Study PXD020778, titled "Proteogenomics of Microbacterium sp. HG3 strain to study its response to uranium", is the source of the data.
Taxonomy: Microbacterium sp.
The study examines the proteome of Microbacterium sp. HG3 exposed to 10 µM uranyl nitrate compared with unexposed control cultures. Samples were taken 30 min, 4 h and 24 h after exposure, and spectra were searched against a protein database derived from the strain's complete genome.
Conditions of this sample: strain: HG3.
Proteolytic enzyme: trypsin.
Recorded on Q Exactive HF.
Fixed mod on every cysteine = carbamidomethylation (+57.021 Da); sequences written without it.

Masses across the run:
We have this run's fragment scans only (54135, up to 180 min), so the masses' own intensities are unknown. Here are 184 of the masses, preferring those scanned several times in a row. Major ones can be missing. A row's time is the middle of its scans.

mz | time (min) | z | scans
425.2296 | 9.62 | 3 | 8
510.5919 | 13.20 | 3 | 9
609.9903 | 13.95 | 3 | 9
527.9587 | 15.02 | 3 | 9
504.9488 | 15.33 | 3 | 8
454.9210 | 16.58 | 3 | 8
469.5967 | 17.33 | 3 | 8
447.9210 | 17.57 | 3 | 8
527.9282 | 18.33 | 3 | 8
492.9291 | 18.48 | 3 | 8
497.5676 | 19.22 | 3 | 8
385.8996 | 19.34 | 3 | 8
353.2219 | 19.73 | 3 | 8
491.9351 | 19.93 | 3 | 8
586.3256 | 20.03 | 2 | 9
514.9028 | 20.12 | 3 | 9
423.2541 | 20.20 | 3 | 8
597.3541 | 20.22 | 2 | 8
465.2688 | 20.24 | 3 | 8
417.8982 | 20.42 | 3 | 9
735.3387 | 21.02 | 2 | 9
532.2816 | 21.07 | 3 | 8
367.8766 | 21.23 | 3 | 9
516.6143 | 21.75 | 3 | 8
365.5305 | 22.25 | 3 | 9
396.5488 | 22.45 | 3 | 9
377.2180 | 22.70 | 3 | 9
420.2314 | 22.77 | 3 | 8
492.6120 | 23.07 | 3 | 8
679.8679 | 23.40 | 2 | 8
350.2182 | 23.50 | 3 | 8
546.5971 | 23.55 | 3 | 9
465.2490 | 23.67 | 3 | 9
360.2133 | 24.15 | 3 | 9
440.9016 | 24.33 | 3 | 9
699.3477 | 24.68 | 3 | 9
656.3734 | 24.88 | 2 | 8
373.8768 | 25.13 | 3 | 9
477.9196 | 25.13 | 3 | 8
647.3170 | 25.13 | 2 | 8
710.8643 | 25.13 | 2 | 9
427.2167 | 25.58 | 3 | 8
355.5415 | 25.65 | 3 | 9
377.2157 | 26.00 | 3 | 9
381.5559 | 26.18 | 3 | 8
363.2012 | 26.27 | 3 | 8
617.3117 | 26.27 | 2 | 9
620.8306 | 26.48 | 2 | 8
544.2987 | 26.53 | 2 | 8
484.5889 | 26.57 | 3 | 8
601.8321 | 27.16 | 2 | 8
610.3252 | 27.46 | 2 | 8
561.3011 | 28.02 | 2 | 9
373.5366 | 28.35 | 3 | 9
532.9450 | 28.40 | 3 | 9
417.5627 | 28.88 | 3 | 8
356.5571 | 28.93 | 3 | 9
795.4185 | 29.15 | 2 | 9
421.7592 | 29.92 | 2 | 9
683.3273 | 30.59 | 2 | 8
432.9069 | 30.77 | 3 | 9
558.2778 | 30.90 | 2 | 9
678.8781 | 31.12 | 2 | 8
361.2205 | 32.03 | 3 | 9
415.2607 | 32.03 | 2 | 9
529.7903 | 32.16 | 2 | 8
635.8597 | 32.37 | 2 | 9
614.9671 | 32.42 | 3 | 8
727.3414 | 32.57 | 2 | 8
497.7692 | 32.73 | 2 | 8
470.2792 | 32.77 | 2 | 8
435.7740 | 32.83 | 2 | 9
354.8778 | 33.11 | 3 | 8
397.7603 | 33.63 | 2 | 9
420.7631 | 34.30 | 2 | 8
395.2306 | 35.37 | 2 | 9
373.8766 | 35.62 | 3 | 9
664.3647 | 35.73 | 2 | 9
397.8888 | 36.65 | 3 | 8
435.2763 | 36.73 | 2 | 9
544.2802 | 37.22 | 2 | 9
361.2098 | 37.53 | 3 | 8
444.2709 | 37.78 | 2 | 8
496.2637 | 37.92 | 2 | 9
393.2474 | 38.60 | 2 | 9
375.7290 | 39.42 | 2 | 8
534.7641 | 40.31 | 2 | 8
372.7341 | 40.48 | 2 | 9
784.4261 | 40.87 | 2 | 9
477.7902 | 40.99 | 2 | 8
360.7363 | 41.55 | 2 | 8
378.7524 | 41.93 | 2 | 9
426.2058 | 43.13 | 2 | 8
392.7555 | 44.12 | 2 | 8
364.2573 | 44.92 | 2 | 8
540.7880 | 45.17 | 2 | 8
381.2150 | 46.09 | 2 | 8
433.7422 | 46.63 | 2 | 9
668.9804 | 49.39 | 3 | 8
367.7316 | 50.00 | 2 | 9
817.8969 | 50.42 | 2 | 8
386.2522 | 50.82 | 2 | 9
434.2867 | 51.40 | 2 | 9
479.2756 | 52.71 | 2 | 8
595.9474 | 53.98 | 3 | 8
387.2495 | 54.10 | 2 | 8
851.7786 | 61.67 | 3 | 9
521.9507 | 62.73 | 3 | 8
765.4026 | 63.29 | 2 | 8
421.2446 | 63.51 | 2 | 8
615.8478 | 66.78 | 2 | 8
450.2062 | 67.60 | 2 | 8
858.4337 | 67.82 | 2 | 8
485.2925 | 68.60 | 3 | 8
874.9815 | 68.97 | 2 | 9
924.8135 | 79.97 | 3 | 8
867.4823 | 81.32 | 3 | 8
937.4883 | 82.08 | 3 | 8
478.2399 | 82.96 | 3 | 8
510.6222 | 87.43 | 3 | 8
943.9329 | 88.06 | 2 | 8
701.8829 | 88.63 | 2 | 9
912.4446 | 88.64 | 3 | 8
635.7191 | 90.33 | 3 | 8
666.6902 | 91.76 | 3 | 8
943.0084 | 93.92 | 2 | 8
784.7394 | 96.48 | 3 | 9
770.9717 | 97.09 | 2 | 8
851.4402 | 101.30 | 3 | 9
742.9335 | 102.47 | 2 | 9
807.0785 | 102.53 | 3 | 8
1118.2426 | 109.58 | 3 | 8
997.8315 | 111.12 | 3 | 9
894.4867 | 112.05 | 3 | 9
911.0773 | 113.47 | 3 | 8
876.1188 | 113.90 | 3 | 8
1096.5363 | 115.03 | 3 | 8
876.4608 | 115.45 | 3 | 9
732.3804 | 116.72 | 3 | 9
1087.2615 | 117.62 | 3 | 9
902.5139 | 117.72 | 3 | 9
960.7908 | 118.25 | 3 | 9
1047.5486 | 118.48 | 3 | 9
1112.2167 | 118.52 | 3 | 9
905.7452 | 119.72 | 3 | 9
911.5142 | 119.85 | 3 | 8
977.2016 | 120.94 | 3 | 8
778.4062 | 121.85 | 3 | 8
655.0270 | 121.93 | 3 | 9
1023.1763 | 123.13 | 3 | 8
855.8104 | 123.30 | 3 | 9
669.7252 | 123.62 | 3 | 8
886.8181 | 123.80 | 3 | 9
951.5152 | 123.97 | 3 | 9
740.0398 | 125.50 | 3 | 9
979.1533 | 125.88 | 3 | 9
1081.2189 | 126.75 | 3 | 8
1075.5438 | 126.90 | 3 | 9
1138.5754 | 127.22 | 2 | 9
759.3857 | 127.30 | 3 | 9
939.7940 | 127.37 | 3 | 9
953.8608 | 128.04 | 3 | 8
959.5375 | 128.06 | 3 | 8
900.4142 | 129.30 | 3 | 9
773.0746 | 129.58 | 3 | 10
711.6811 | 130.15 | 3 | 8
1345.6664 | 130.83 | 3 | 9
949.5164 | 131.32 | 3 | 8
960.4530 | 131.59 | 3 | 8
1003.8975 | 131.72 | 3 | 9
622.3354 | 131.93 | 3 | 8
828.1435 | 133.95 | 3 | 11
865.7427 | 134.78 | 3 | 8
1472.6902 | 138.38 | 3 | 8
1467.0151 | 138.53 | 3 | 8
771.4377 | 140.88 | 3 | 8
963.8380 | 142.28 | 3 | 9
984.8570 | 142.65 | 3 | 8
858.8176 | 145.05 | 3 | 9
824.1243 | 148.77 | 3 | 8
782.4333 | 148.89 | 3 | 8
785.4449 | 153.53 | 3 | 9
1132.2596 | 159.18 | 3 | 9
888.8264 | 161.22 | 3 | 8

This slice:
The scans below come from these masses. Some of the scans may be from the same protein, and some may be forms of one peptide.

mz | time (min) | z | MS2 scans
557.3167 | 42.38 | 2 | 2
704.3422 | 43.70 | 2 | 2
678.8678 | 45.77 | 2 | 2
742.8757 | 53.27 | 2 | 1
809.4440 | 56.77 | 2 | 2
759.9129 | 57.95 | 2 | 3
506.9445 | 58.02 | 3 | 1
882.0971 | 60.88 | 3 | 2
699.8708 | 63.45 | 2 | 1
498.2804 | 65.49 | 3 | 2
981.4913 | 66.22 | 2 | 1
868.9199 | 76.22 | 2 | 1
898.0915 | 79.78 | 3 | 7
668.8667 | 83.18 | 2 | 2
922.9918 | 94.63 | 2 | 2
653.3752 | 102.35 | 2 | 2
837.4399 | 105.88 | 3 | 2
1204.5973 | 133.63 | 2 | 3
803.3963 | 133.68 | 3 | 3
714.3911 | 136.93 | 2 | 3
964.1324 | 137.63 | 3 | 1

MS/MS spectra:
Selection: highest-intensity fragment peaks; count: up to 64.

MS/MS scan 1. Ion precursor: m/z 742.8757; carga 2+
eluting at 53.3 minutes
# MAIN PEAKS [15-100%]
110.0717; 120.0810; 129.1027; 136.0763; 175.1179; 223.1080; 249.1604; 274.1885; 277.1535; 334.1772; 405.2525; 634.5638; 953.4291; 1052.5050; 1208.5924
ID: YLGVVQYGESDVR
Estimated confidence: 99%
Assignments:
136.0763  Imm-Y
249.1604  a2
1208.5924  y11
274.1885  y2
953.4291  y8
334.1772  b3
1052.5050  y9
277.1535  b2
175.1179  y1

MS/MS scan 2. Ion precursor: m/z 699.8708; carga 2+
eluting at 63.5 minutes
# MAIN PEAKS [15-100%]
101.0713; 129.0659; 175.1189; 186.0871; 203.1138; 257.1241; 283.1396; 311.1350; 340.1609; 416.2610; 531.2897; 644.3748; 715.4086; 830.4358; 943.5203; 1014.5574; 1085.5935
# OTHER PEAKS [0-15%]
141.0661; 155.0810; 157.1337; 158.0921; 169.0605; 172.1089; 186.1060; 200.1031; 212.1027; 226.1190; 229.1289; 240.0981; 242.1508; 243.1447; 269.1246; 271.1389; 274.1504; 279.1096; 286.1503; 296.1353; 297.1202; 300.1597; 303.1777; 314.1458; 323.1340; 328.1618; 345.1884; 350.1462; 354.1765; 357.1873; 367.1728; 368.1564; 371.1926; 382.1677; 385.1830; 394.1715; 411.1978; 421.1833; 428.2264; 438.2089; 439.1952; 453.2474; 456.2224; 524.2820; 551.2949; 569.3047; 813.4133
ID: GAGQAALDALDLQR
Estimated confidence: 99%
From: 1-acyl-sn-glycerol-3-phosphate acyltransferase (NMQ05_10675, A0ACD4B290, Microbacterium maritypicum)
Assignments:
1014.5574  y9
830.4358  y7
943.5203  y8
1085.5935  y10
186.0871  b3
715.4086  y6
129.0659  b2
416.2610  y3
257.1241  int(AGQ)
101.0713  a2
175.1189  y1
531.2897  y4
644.3748  y5
368.1564  b5-17
314.1458  b4
200.1031  int(QA)
439.1952  b6-17
385.1830  b5
286.1503  y2-17
328.1618  int(AGQA)
303.1777  y2
271.1389  int(QAA)
456.2224  b6
297.1202  b4-17
296.1353  b4-18
438.2089  b6-18
367.1728  b5-18
172.1089  int(QA-28)
813.4133  y7-17
569.3047  b7
551.2949  b7-18
357.1873  a5
371.1926  int(AALD)
428.2264  a6
158.0921  a3
242.1508  int(LQ)

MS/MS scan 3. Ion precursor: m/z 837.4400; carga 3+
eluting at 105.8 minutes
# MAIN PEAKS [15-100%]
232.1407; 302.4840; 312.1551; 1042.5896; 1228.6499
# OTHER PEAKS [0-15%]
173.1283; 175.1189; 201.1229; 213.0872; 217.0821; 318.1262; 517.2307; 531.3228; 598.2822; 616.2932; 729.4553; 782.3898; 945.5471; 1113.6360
ID: SETQAVPDVIEIDAPTDVVSLVGR
Estimated confidence: 99%
Assignments:
1042.5896  y10
1228.6499  y12
232.1407  y2
312.1551  int(VPD)
1113.6360  y11
531.3228  y5
213.0872  int(PD)
616.2932  b6
173.1283  int(SL-28)
175.1189  y1
945.5471  y9
729.4553  y7
598.2822  b6-18
217.0821  b2
517.2307  b5
201.1229  int(SL)
318.1262  b3

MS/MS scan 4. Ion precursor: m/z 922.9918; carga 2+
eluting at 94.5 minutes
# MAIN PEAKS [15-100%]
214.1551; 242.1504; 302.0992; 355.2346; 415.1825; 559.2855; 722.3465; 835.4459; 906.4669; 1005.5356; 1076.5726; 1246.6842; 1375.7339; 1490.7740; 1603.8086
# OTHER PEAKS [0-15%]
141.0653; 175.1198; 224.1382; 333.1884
ID: QLLDEGLAVALYPEGTR
Estimated confidence: 99%
From: 1-acyl-sn-glycerol-3-phosphate acyltransferase (NMQ05_10675, A0ACD4B290, Microbacterium maritypicum)
Assignments:
906.4669  y8
1076.5726  y10
559.2855  y5
1005.5356  y9
1246.6842  y12
242.1504  b2
214.1551  a2
1490.7740  y14
835.4459  y7
722.3465  y6
302.0992  int(DEG)
1375.7339  y13
355.2346  b3
415.1825  int(LDEG)
333.1884  y3
175.1198  y1
224.1382  b2-18

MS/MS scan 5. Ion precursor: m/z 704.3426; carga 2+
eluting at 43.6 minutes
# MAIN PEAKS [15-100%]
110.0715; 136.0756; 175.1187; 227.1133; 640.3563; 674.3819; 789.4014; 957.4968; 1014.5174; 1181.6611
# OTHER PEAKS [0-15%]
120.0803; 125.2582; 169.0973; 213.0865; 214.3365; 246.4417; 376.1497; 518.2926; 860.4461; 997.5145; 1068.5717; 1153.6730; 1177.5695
ID: ETYGPADGVTLER
Estimated confidence: 99%
Assignments:
136.0756  Imm-Y
175.1187  y1
957.4968  y9
674.3819  y6
1014.5174  y10
789.4014  y7
518.2926  y4
213.0865  b2-18
860.4461  y8
169.0973  int(PA)
376.1497  b3-18

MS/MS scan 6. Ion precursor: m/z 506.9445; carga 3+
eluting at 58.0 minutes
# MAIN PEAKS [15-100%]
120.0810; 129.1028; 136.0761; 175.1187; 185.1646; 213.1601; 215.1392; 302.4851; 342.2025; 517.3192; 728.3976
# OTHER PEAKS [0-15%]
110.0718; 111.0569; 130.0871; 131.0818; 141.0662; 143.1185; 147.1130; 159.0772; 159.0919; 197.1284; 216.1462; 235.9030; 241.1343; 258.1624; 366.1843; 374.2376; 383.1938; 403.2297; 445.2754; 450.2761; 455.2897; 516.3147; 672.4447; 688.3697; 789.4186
ID: LVEIFQTNEAVQK
Estimated confidence: 99%
From: MetQ/NlpA family ABC transporter substrate-binding protein (NMQ05_05960, A0ACD4B9F6, Microbacterium maritypicum)
Assignments:
120.0810  Imm-F
185.1646  a2
213.1601  b2
129.1028  y1-18
342.2025  b3
130.0871  y1-17
688.3697  y6
147.1130  y1
445.2754  y4
789.4186  y7
374.2376  y3
455.2897  b4

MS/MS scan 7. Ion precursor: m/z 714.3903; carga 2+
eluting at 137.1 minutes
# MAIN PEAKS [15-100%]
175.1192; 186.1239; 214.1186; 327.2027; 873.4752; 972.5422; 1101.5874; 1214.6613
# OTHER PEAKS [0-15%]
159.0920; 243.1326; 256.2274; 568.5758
ID: NVLEVIEDLIDR
Estimated confidence: 90%
Assignments:
186.1239  a2
214.1186  b2
1214.6613  y10
972.5422  y8
175.1192  y1
873.4752  y7
1101.5874  y9
327.2027  b3
243.1326  int(LE)

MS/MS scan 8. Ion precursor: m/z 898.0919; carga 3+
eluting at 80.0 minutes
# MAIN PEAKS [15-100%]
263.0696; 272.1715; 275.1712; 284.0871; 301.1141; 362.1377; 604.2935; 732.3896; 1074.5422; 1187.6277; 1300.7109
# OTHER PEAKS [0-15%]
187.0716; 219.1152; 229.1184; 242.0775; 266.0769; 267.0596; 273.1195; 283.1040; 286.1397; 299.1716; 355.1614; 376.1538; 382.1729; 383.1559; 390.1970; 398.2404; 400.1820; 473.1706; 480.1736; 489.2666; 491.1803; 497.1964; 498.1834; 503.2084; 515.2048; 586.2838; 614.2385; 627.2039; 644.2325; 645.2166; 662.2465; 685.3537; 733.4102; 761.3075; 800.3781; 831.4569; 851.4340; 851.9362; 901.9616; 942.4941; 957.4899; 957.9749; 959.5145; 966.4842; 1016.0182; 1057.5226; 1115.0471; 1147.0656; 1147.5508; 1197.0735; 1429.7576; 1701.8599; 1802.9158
ID: NGEVDM(+15.99)VETGSQELIDQVKDVDGAK
Estimated confidence: 99%
Assignments:
301.1141  b3
275.1712  y3
1074.5422  y10
1187.6277  y11
263.0696  int(DM(+15.99))
732.3896  y7
362.1377  int(VDM(+15.99))
284.0871  b3-17
604.2935  y6
1300.7109  y12
489.2666  y5
959.5145  y9
901.9616  y17^2
966.4842  y18^2
390.1970  y4
831.4569  y8
400.1820  b4
1429.7576  y13
1016.0182  y19^2
851.9362  y16^2+i
491.1803  int(EVDM(+15.99))
283.1040  b3-18
957.9749  y18-17^2
942.4941  y9-17
851.4340  y16^2
1701.8599  y16
1802.9158  y17
645.2166  b6-17
187.0716  int(GE)
498.1834  b5-17
662.2465  b6
515.2048  b5
586.2838  y6-18
229.1184  int(EV)
383.1559  b4-17
286.1397  int(GEV)
644.2325  b6-18
1057.5226  y10-17
382.1729  b4-18
761.3075  b7
273.1195  a3
376.1538  int(M(+15.99)VE)
497.1964  b5-18

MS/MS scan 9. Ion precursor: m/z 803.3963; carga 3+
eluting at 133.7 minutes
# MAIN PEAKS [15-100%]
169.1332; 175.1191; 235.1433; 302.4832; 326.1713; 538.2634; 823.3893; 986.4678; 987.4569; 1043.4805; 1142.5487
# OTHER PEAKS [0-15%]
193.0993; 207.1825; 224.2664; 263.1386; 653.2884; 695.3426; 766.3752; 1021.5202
ID: YVGFDIPVEFVVGYGLDYAER
Estimated confidence: 99%
Assignments:
1043.4805  y9
823.3893  y7
235.1433  a2
1142.5487  y10
986.4678  y8
326.1713  int(DIP)
538.2634  y4
175.1191  y1
653.2884  y5
766.3752  y6
695.3426  b6
263.1386  b2

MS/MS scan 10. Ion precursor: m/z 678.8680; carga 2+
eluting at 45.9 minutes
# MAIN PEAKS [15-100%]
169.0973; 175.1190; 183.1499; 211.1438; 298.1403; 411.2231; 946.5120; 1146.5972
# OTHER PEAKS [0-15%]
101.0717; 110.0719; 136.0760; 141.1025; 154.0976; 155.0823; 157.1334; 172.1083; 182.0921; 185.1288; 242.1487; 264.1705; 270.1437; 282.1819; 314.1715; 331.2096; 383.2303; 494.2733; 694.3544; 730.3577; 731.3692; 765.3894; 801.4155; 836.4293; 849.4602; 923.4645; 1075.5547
ID: LPAEPGGQIYGVR
Estimated confidence: 99%
From: GNAT family N-acetyltransferase (F6W70_03395, A0AAD3X4U7, Microbacterium maritypicum)
Assignments:
946.5120  y9
298.1403  int(PAE)
169.0973  int(PA)
1146.5972  y11
175.1190  y1
411.2231  b4
211.1438  b2
183.1499  a2
141.1025  int(PA-28)
282.1819  b3
1075.5547  y10
494.2733  y4
383.2303  a4
849.4602  y8
136.0760  Imm-Y
155.0823  int(PG)
101.0717  Imm-Q
331.2096  y3
264.1705  b3-18
242.1487  int(QI)

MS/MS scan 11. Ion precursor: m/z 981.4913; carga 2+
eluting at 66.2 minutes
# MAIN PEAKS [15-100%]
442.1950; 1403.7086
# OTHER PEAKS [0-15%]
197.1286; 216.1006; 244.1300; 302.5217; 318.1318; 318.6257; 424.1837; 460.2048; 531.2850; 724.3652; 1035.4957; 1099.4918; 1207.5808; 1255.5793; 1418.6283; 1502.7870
ID: SETAAVPVAVCQFAPTASR
Estimated confidence: 90%
From: Carbon-nitrogen hydrolase family protein (NMQ05_11585, A0ACD4B314, Microbacterium maritypicum)
Assignments:
1403.7086  y13
442.1950  b5-18
460.2048  b5
244.1300  int(TAA)
1207.5808  y11
197.1286  int(VP)
1502.7870  y14
531.2850  y5
318.1318  b3

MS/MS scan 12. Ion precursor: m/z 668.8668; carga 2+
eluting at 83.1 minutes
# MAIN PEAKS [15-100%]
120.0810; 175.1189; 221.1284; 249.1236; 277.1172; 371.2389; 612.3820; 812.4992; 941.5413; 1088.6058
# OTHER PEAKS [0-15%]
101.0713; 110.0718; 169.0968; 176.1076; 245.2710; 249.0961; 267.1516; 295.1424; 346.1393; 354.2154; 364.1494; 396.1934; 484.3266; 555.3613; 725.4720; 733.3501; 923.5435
ID: TFFESIGAIPVR
Estimated confidence: 99%
From: 1-acyl-sn-glycerol-3-phosphate acyltransferase (NMQ05_10675, A0ACD4B290, Microbacterium maritypicum)
Assignments:
221.1284  a2
612.3820  y6
120.0810  Imm-F
249.1236  b2
812.4992  y8
1088.6058  y10
371.2389  y3
941.5413  y9
277.1172  int(FE)
175.1189  y1
725.4720  y7
354.2154  y3-17
346.1393  int(FES-18)
396.1934  b3
484.3266  y4
364.1494  int(FES)
555.3613  y5
295.1424  int(FF)
267.1516  int(FF-28)

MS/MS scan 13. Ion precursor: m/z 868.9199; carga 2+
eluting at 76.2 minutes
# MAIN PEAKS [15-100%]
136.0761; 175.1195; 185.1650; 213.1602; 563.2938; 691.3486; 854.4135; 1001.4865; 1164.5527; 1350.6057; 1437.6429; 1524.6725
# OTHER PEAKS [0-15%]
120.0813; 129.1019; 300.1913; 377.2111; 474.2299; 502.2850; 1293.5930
ID: IVSSGEYFYQWTTR
Estimated confidence: 99%
Assignments:
185.1650  a2
1524.6725  y12
1164.5527  y8
213.1602  b2
1001.4865  y7
175.1195  y1
854.4135  y6
1350.6057  y10
1437.6429  y11
691.3486  y5
136.0761  Imm-Y
563.2938  y4
1293.5930  y9
377.2111  y3
300.1913  b3
120.0813  Imm-F

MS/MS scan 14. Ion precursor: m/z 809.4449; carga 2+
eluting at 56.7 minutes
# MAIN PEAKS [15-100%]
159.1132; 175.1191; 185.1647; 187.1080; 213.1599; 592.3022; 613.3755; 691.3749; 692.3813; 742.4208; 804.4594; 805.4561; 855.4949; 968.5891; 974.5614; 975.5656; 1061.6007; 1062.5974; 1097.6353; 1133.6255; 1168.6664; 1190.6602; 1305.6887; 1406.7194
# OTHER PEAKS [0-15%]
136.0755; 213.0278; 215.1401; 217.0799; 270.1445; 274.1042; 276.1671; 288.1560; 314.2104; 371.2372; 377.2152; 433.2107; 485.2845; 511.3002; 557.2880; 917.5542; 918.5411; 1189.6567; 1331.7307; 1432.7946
ID: VLTDGASGILVSQTTR
Estimated confidence: 99%
Assignments:
185.1647  a2
213.1599  b2
1061.6007  y10
804.4594  y7
592.3022  y5
974.5614  y9
175.1191  y1
691.3749  y6
1189.6567  y12
377.2152  y3
917.5542  y8
274.1042  int(TDG)
314.2104  b3
557.2880  b6
276.1671  y2
Looks chimeric with: SVTYAELLEKNPVR (2+), giving b2 187.1080, b3 288.1560, y4 485.2845, y5 613.3755, y6 742.4208, y8 968.5891, y9 1097.6353, y10 1168.6664, y11 1331.7307

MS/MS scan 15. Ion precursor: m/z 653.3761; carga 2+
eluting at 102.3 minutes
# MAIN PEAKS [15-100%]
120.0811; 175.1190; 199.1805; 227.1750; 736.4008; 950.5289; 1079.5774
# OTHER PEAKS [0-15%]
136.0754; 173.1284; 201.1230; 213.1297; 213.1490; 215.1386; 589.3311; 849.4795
ID: LIETLFAELTR
Estimated confidence: 99%
From: GNAT family N-acetyltransferase (F6W70_03395, A0AAD3X4U7, Microbacterium maritypicum)
Assignments:
199.1805  a2
1079.5774  y9
227.1750  b2
736.4008  y6
950.5289  y8
175.1190  y1
120.0811  Imm-F
589.3311  y5
849.4795  y7
215.1386  int(TL)

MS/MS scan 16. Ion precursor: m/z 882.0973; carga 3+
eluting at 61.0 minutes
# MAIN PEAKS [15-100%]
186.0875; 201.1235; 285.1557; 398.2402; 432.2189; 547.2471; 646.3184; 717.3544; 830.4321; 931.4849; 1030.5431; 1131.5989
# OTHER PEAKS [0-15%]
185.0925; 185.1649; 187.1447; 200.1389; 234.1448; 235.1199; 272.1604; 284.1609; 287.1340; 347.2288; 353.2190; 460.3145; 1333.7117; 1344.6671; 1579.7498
ID: TVASQMSDAKYETTTVTIAVDAGER
Estimated confidence: 90%
Assignments:
717.3544  y7
931.4849  y9
201.1235  b2
432.2189  y4
646.3184  y6
830.4321  y8
1030.5431  y10
547.2471  y5
1131.5989  y11
272.1604  b3
1333.7117  y13
287.1340  y2-17
200.1389  int(AK)
Looks chimeric with: GQVIVKPGSVTPHTDFEGTAYILSK (3+), giving b2 186.0875, y2 234.1448, b3 285.1557, y3 347.2288, b4 398.2402, y4 460.3145, y12 1344.6671

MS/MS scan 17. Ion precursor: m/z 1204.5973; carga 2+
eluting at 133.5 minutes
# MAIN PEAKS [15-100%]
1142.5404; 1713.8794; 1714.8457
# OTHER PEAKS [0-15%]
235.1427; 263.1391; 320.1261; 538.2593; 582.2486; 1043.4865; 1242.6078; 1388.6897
Same neutral mass as scan 9, in a different charge state and at about the same time. Recurring here: that scan's b2, y4, y9 and y10.
ID: YVGFDIPVEFVVGYGLDYAER
Estimated confidence: 90%
Assignments:
1713.8794  y15
1142.5404  y10
263.1391  b2
235.1427  a2
320.1261  int(GFD)
1388.6897  y12
538.2593  y4
1043.4865  y9
582.2486  b5

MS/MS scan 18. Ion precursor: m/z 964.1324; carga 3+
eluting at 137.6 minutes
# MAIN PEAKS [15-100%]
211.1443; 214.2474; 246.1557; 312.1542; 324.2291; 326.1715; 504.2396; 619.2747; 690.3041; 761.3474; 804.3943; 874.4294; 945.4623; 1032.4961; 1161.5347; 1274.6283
ID: AYNLDQVMDGALDPIIESAIAADEEAR
Estimated confidence: 90%
Assignments:
761.3474  y7
690.3041  y6
874.4294  y8
1161.5347  y11
504.2396  y4
1032.4961  y10
211.1443  int(PI)
619.2747  y5
945.4623  y9
246.1557  y2
1274.6283  y12
324.2291  int(PII)
326.1715  int(LDP)
804.3943  b7

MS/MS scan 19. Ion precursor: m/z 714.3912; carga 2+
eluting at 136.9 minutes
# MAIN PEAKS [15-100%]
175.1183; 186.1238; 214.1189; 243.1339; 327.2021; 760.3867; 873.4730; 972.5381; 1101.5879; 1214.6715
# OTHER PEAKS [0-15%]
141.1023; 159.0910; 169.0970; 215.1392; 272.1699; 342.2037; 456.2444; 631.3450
Same precursor as scan 7 and at about the same time. Recurring here: scan 7's b2, b3, y1, y7, y8, y9 and y10.
ID: NVLEVIEDLIDR
Estimated confidence: 99%
Assignments:
186.1238  a2
214.1189  b2
1214.6715  y10
1101.5879  y9
873.4730  y7
972.5381  y8
175.1183  y1
327.2021  b3
760.3867  y6
243.1339  int(LE)
342.2037  int(VLE)
631.3450  y5
215.1392  int(LE-28)
456.2444  b4

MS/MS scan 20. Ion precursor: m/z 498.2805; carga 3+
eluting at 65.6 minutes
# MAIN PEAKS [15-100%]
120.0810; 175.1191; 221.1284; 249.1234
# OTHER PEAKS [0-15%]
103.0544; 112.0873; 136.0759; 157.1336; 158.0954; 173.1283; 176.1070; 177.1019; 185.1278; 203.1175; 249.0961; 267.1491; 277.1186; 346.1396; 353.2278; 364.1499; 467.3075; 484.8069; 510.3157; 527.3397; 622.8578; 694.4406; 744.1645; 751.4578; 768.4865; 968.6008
Relative to scan 12, this peptide measures about 156.10 Da heavier. The peaks in common include scan 12's b2 and y1. Moved by the same mass: that scan's y3 to 527.3397 (y4 here), y6 to 768.4865 (y7 here), y8 to 968.6008 (y9 here).
ID: TFFESIGAIPVRR
Estimated confidence: 90%
From: 1-acyl-sn-glycerol-3-phosphate acyltransferase (NMQ05_10675, A0ACD4B290, Microbacterium maritypicum)
Assignments:
221.1284  a2
120.0810  Imm-F
249.1234  b2
175.1191  y1
277.1186  int(FE)
622.8578  y11^2
527.3397  y4
510.3157  y4-17
751.4578  y7-17
364.1499  int(FES)
158.0954  y1-17
157.1336  int(AI-28)
112.0873  Imm-R-17
768.4865  y7
346.1396  int(FES-18)
968.6008  y9
484.8069  y9^2
185.1278  int(AI)
353.2278  int(PVR)
694.4406  y6-17

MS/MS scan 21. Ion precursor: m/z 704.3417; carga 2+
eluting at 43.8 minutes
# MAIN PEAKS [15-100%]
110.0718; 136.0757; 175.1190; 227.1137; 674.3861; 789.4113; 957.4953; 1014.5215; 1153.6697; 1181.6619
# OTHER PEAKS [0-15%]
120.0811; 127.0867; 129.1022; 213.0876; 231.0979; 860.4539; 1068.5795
The same precursor as scan 5 and at about the same time. The peaks in common include scan 5's y1, y6, y7, y8, y9 and y10.
ID: ETYGPADGVTLER
Estimated confidence: 99%
Assignments:
136.0757  Imm-Y
1014.5215  y10
957.4953  y9
175.1190  y1
789.4113  y7
674.3861  y6
213.0876  b2-18
860.4539  y8
231.0979  b2

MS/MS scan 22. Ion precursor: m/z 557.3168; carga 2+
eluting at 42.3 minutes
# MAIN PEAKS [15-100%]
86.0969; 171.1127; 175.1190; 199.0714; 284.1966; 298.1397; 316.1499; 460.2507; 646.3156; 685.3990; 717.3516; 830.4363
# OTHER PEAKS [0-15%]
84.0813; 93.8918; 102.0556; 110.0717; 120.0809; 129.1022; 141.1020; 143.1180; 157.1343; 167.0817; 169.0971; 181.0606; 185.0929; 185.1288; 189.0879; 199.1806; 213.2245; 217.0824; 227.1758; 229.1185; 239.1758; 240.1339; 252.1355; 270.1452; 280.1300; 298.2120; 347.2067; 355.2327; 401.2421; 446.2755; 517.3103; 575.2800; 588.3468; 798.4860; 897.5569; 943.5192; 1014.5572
ID: VAILAADGVER
Estimated confidence: 99%
Assignments:
86.0969  Imm-L/I
717.3516  y7
830.4363  y8
171.1127  b2
284.1966  b3
175.1190  y1
460.2507  y4
646.3156  y6
143.1180  a2
199.1806  int(IL-28)
185.1288  int(AI)
157.1343  int(AI-28)
575.2800  y5
227.1758  int(IL)
943.5192  y9
1014.5572  y10
102.0556  Imm-E
298.2120  int(AIL)
229.1185  int(VE)
Looks chimeric with: ESVLPAAVTAR (2+), giving b2 217.0824, b3 316.1499, y5 517.3103, y6 588.3468, y7 685.3990, y8 798.4860, y9 897.5569

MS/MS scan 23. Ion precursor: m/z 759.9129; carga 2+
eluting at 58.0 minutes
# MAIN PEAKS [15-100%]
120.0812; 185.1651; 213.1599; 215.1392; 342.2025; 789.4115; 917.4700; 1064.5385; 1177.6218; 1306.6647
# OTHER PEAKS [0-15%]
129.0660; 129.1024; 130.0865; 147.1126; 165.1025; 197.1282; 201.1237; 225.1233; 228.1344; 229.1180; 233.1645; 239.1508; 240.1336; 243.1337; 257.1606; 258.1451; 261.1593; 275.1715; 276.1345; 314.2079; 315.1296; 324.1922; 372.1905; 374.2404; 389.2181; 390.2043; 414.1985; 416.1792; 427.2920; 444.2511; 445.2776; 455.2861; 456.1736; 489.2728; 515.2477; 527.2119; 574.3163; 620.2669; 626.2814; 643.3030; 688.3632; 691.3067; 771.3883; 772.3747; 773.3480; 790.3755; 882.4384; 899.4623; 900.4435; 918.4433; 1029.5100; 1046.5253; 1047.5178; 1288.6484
The same neutral mass as scan 6, in a different charge state and at about the same time. The peaks in common include that scan's b2, b3, b4, y1, y3, y4, y6 and y7.
ID: LVEIFQTNEAVQK
Estimated confidence: 99%
From: MetQ/NlpA family ABC transporter substrate-binding protein (NMQ05_05960, A0ACD4B9F6, Microbacterium maritypicum)
Assignments:
185.1651  a2
213.1599  b2
342.2025  b3
1064.5385  y9
789.4115  y7
1306.6647  y11
917.4700  y8
215.1392  int(EI-28)
1177.6218  y10
120.0812  Imm-F
275.1715  y2
900.4435  y8-17
243.1337  int(EI)
445.2776  y4
258.1451  y2-17
688.3632  y6
374.2404  y3
229.1180  int(VE)
276.1345  int(FQ)
147.1126  y1
257.1606  y2-18
455.2861  b4
427.2920  a4
574.3163  y5
129.1024  y1-18
130.0865  y1-17
261.1593  int(IF)
899.4623  y8-18
1288.6484  y11-18
233.1645  int(IF-28)
1047.5178  y9-17
489.2728  int(VEIF)
315.1296  int(NEA)
228.1344  int(VQ)
416.1792  int(TNEA)
1046.5253  y9-18
314.2079  a3
390.2043  int(EIF)
389.2181  int(IFQ)
372.1905  int(EIF-18)
324.1922  b3-18
225.1233  int(EI-18)
414.1985  int(NEAV)
201.1237  int(VE-28)

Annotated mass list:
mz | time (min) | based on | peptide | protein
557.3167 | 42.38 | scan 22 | VAILAADGVER | -
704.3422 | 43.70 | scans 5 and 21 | ETYGPADGVTLER | -
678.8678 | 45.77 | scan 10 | LPAEPGGQIYGVR | GNAT family N-acetyltransferase (A0AAD3X4U7)
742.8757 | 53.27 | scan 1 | YLGVVQYGESDVR | -
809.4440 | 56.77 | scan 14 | VLTDGASGILVSQTTR | -
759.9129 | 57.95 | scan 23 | LVEIFQTNEAVQK | MetQ/NlpA family ABC transporter substrate-binding protein (A0ACD4B9F6)
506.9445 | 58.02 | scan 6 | LVEIFQTNEAVQK | MetQ/NlpA family ABC transporter substrate-binding protein (A0ACD4B9F6)
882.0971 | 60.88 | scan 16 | TVASQMSDAKYETTTVTIAVDAGER | -
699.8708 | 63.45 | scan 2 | GAGQAALDALDLQR | 1-acyl-sn-glycerol-3-phosphate acyltransferase (A0ACD4B290)
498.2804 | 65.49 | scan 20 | TFFESIGAIPVRR | 1-acyl-sn-glycerol-3-phosphate acyltransferase (A0ACD4B290)
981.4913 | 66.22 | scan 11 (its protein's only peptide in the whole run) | SETAAVPVAVCQFAPTASR | Carbon-nitrogen hydrolase family protein (A0ACD4B314) (rests on one peptide)
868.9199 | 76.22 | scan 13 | IVSSGEYFYQWTTR | -
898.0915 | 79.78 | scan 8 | NGEVDM(+15.99)VETGSQELIDQVKDVDGAK | -
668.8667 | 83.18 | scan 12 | TFFESIGAIPVR | 1-acyl-sn-glycerol-3-phosphate acyltransferase (A0ACD4B290)
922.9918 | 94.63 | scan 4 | QLLDEGLAVALYPEGTR | 1-acyl-sn-glycerol-3-phosphate acyltransferase (A0ACD4B290)
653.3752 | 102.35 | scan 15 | LIETLFAELTR | GNAT family N-acetyltransferase (A0AAD3X4U7)
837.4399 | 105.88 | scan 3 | SETQAVPDVIEIDAPTDVVSLVGR | -
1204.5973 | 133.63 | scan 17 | YVGFDIPVEFVVGYGLDYAER | -
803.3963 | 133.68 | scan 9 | YVGFDIPVEFVVGYGLDYAER | -
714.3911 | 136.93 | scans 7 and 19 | NVLEVIEDLIDR | -
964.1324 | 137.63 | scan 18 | AYNLDQVMDGALDPIIESAIAADEEAR | -

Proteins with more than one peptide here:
- Scans 2, 4, 12 and 20: 4 peptides of 1-acyl-sn-glycerol-3-phosphate acyltransferase (NMQ05_10675, A0ACD4B290, Microbacterium maritypicum). These scans cover residues 107-150 of its 265 residues.
- Scans 10 and 15: 2 peptides of GNAT family N-acetyltransferase (F6W70_03395, A0AAD3X4U7, Microbacterium maritypicum). These scans cover residues 146-156 and 185-197 of its 200 residues.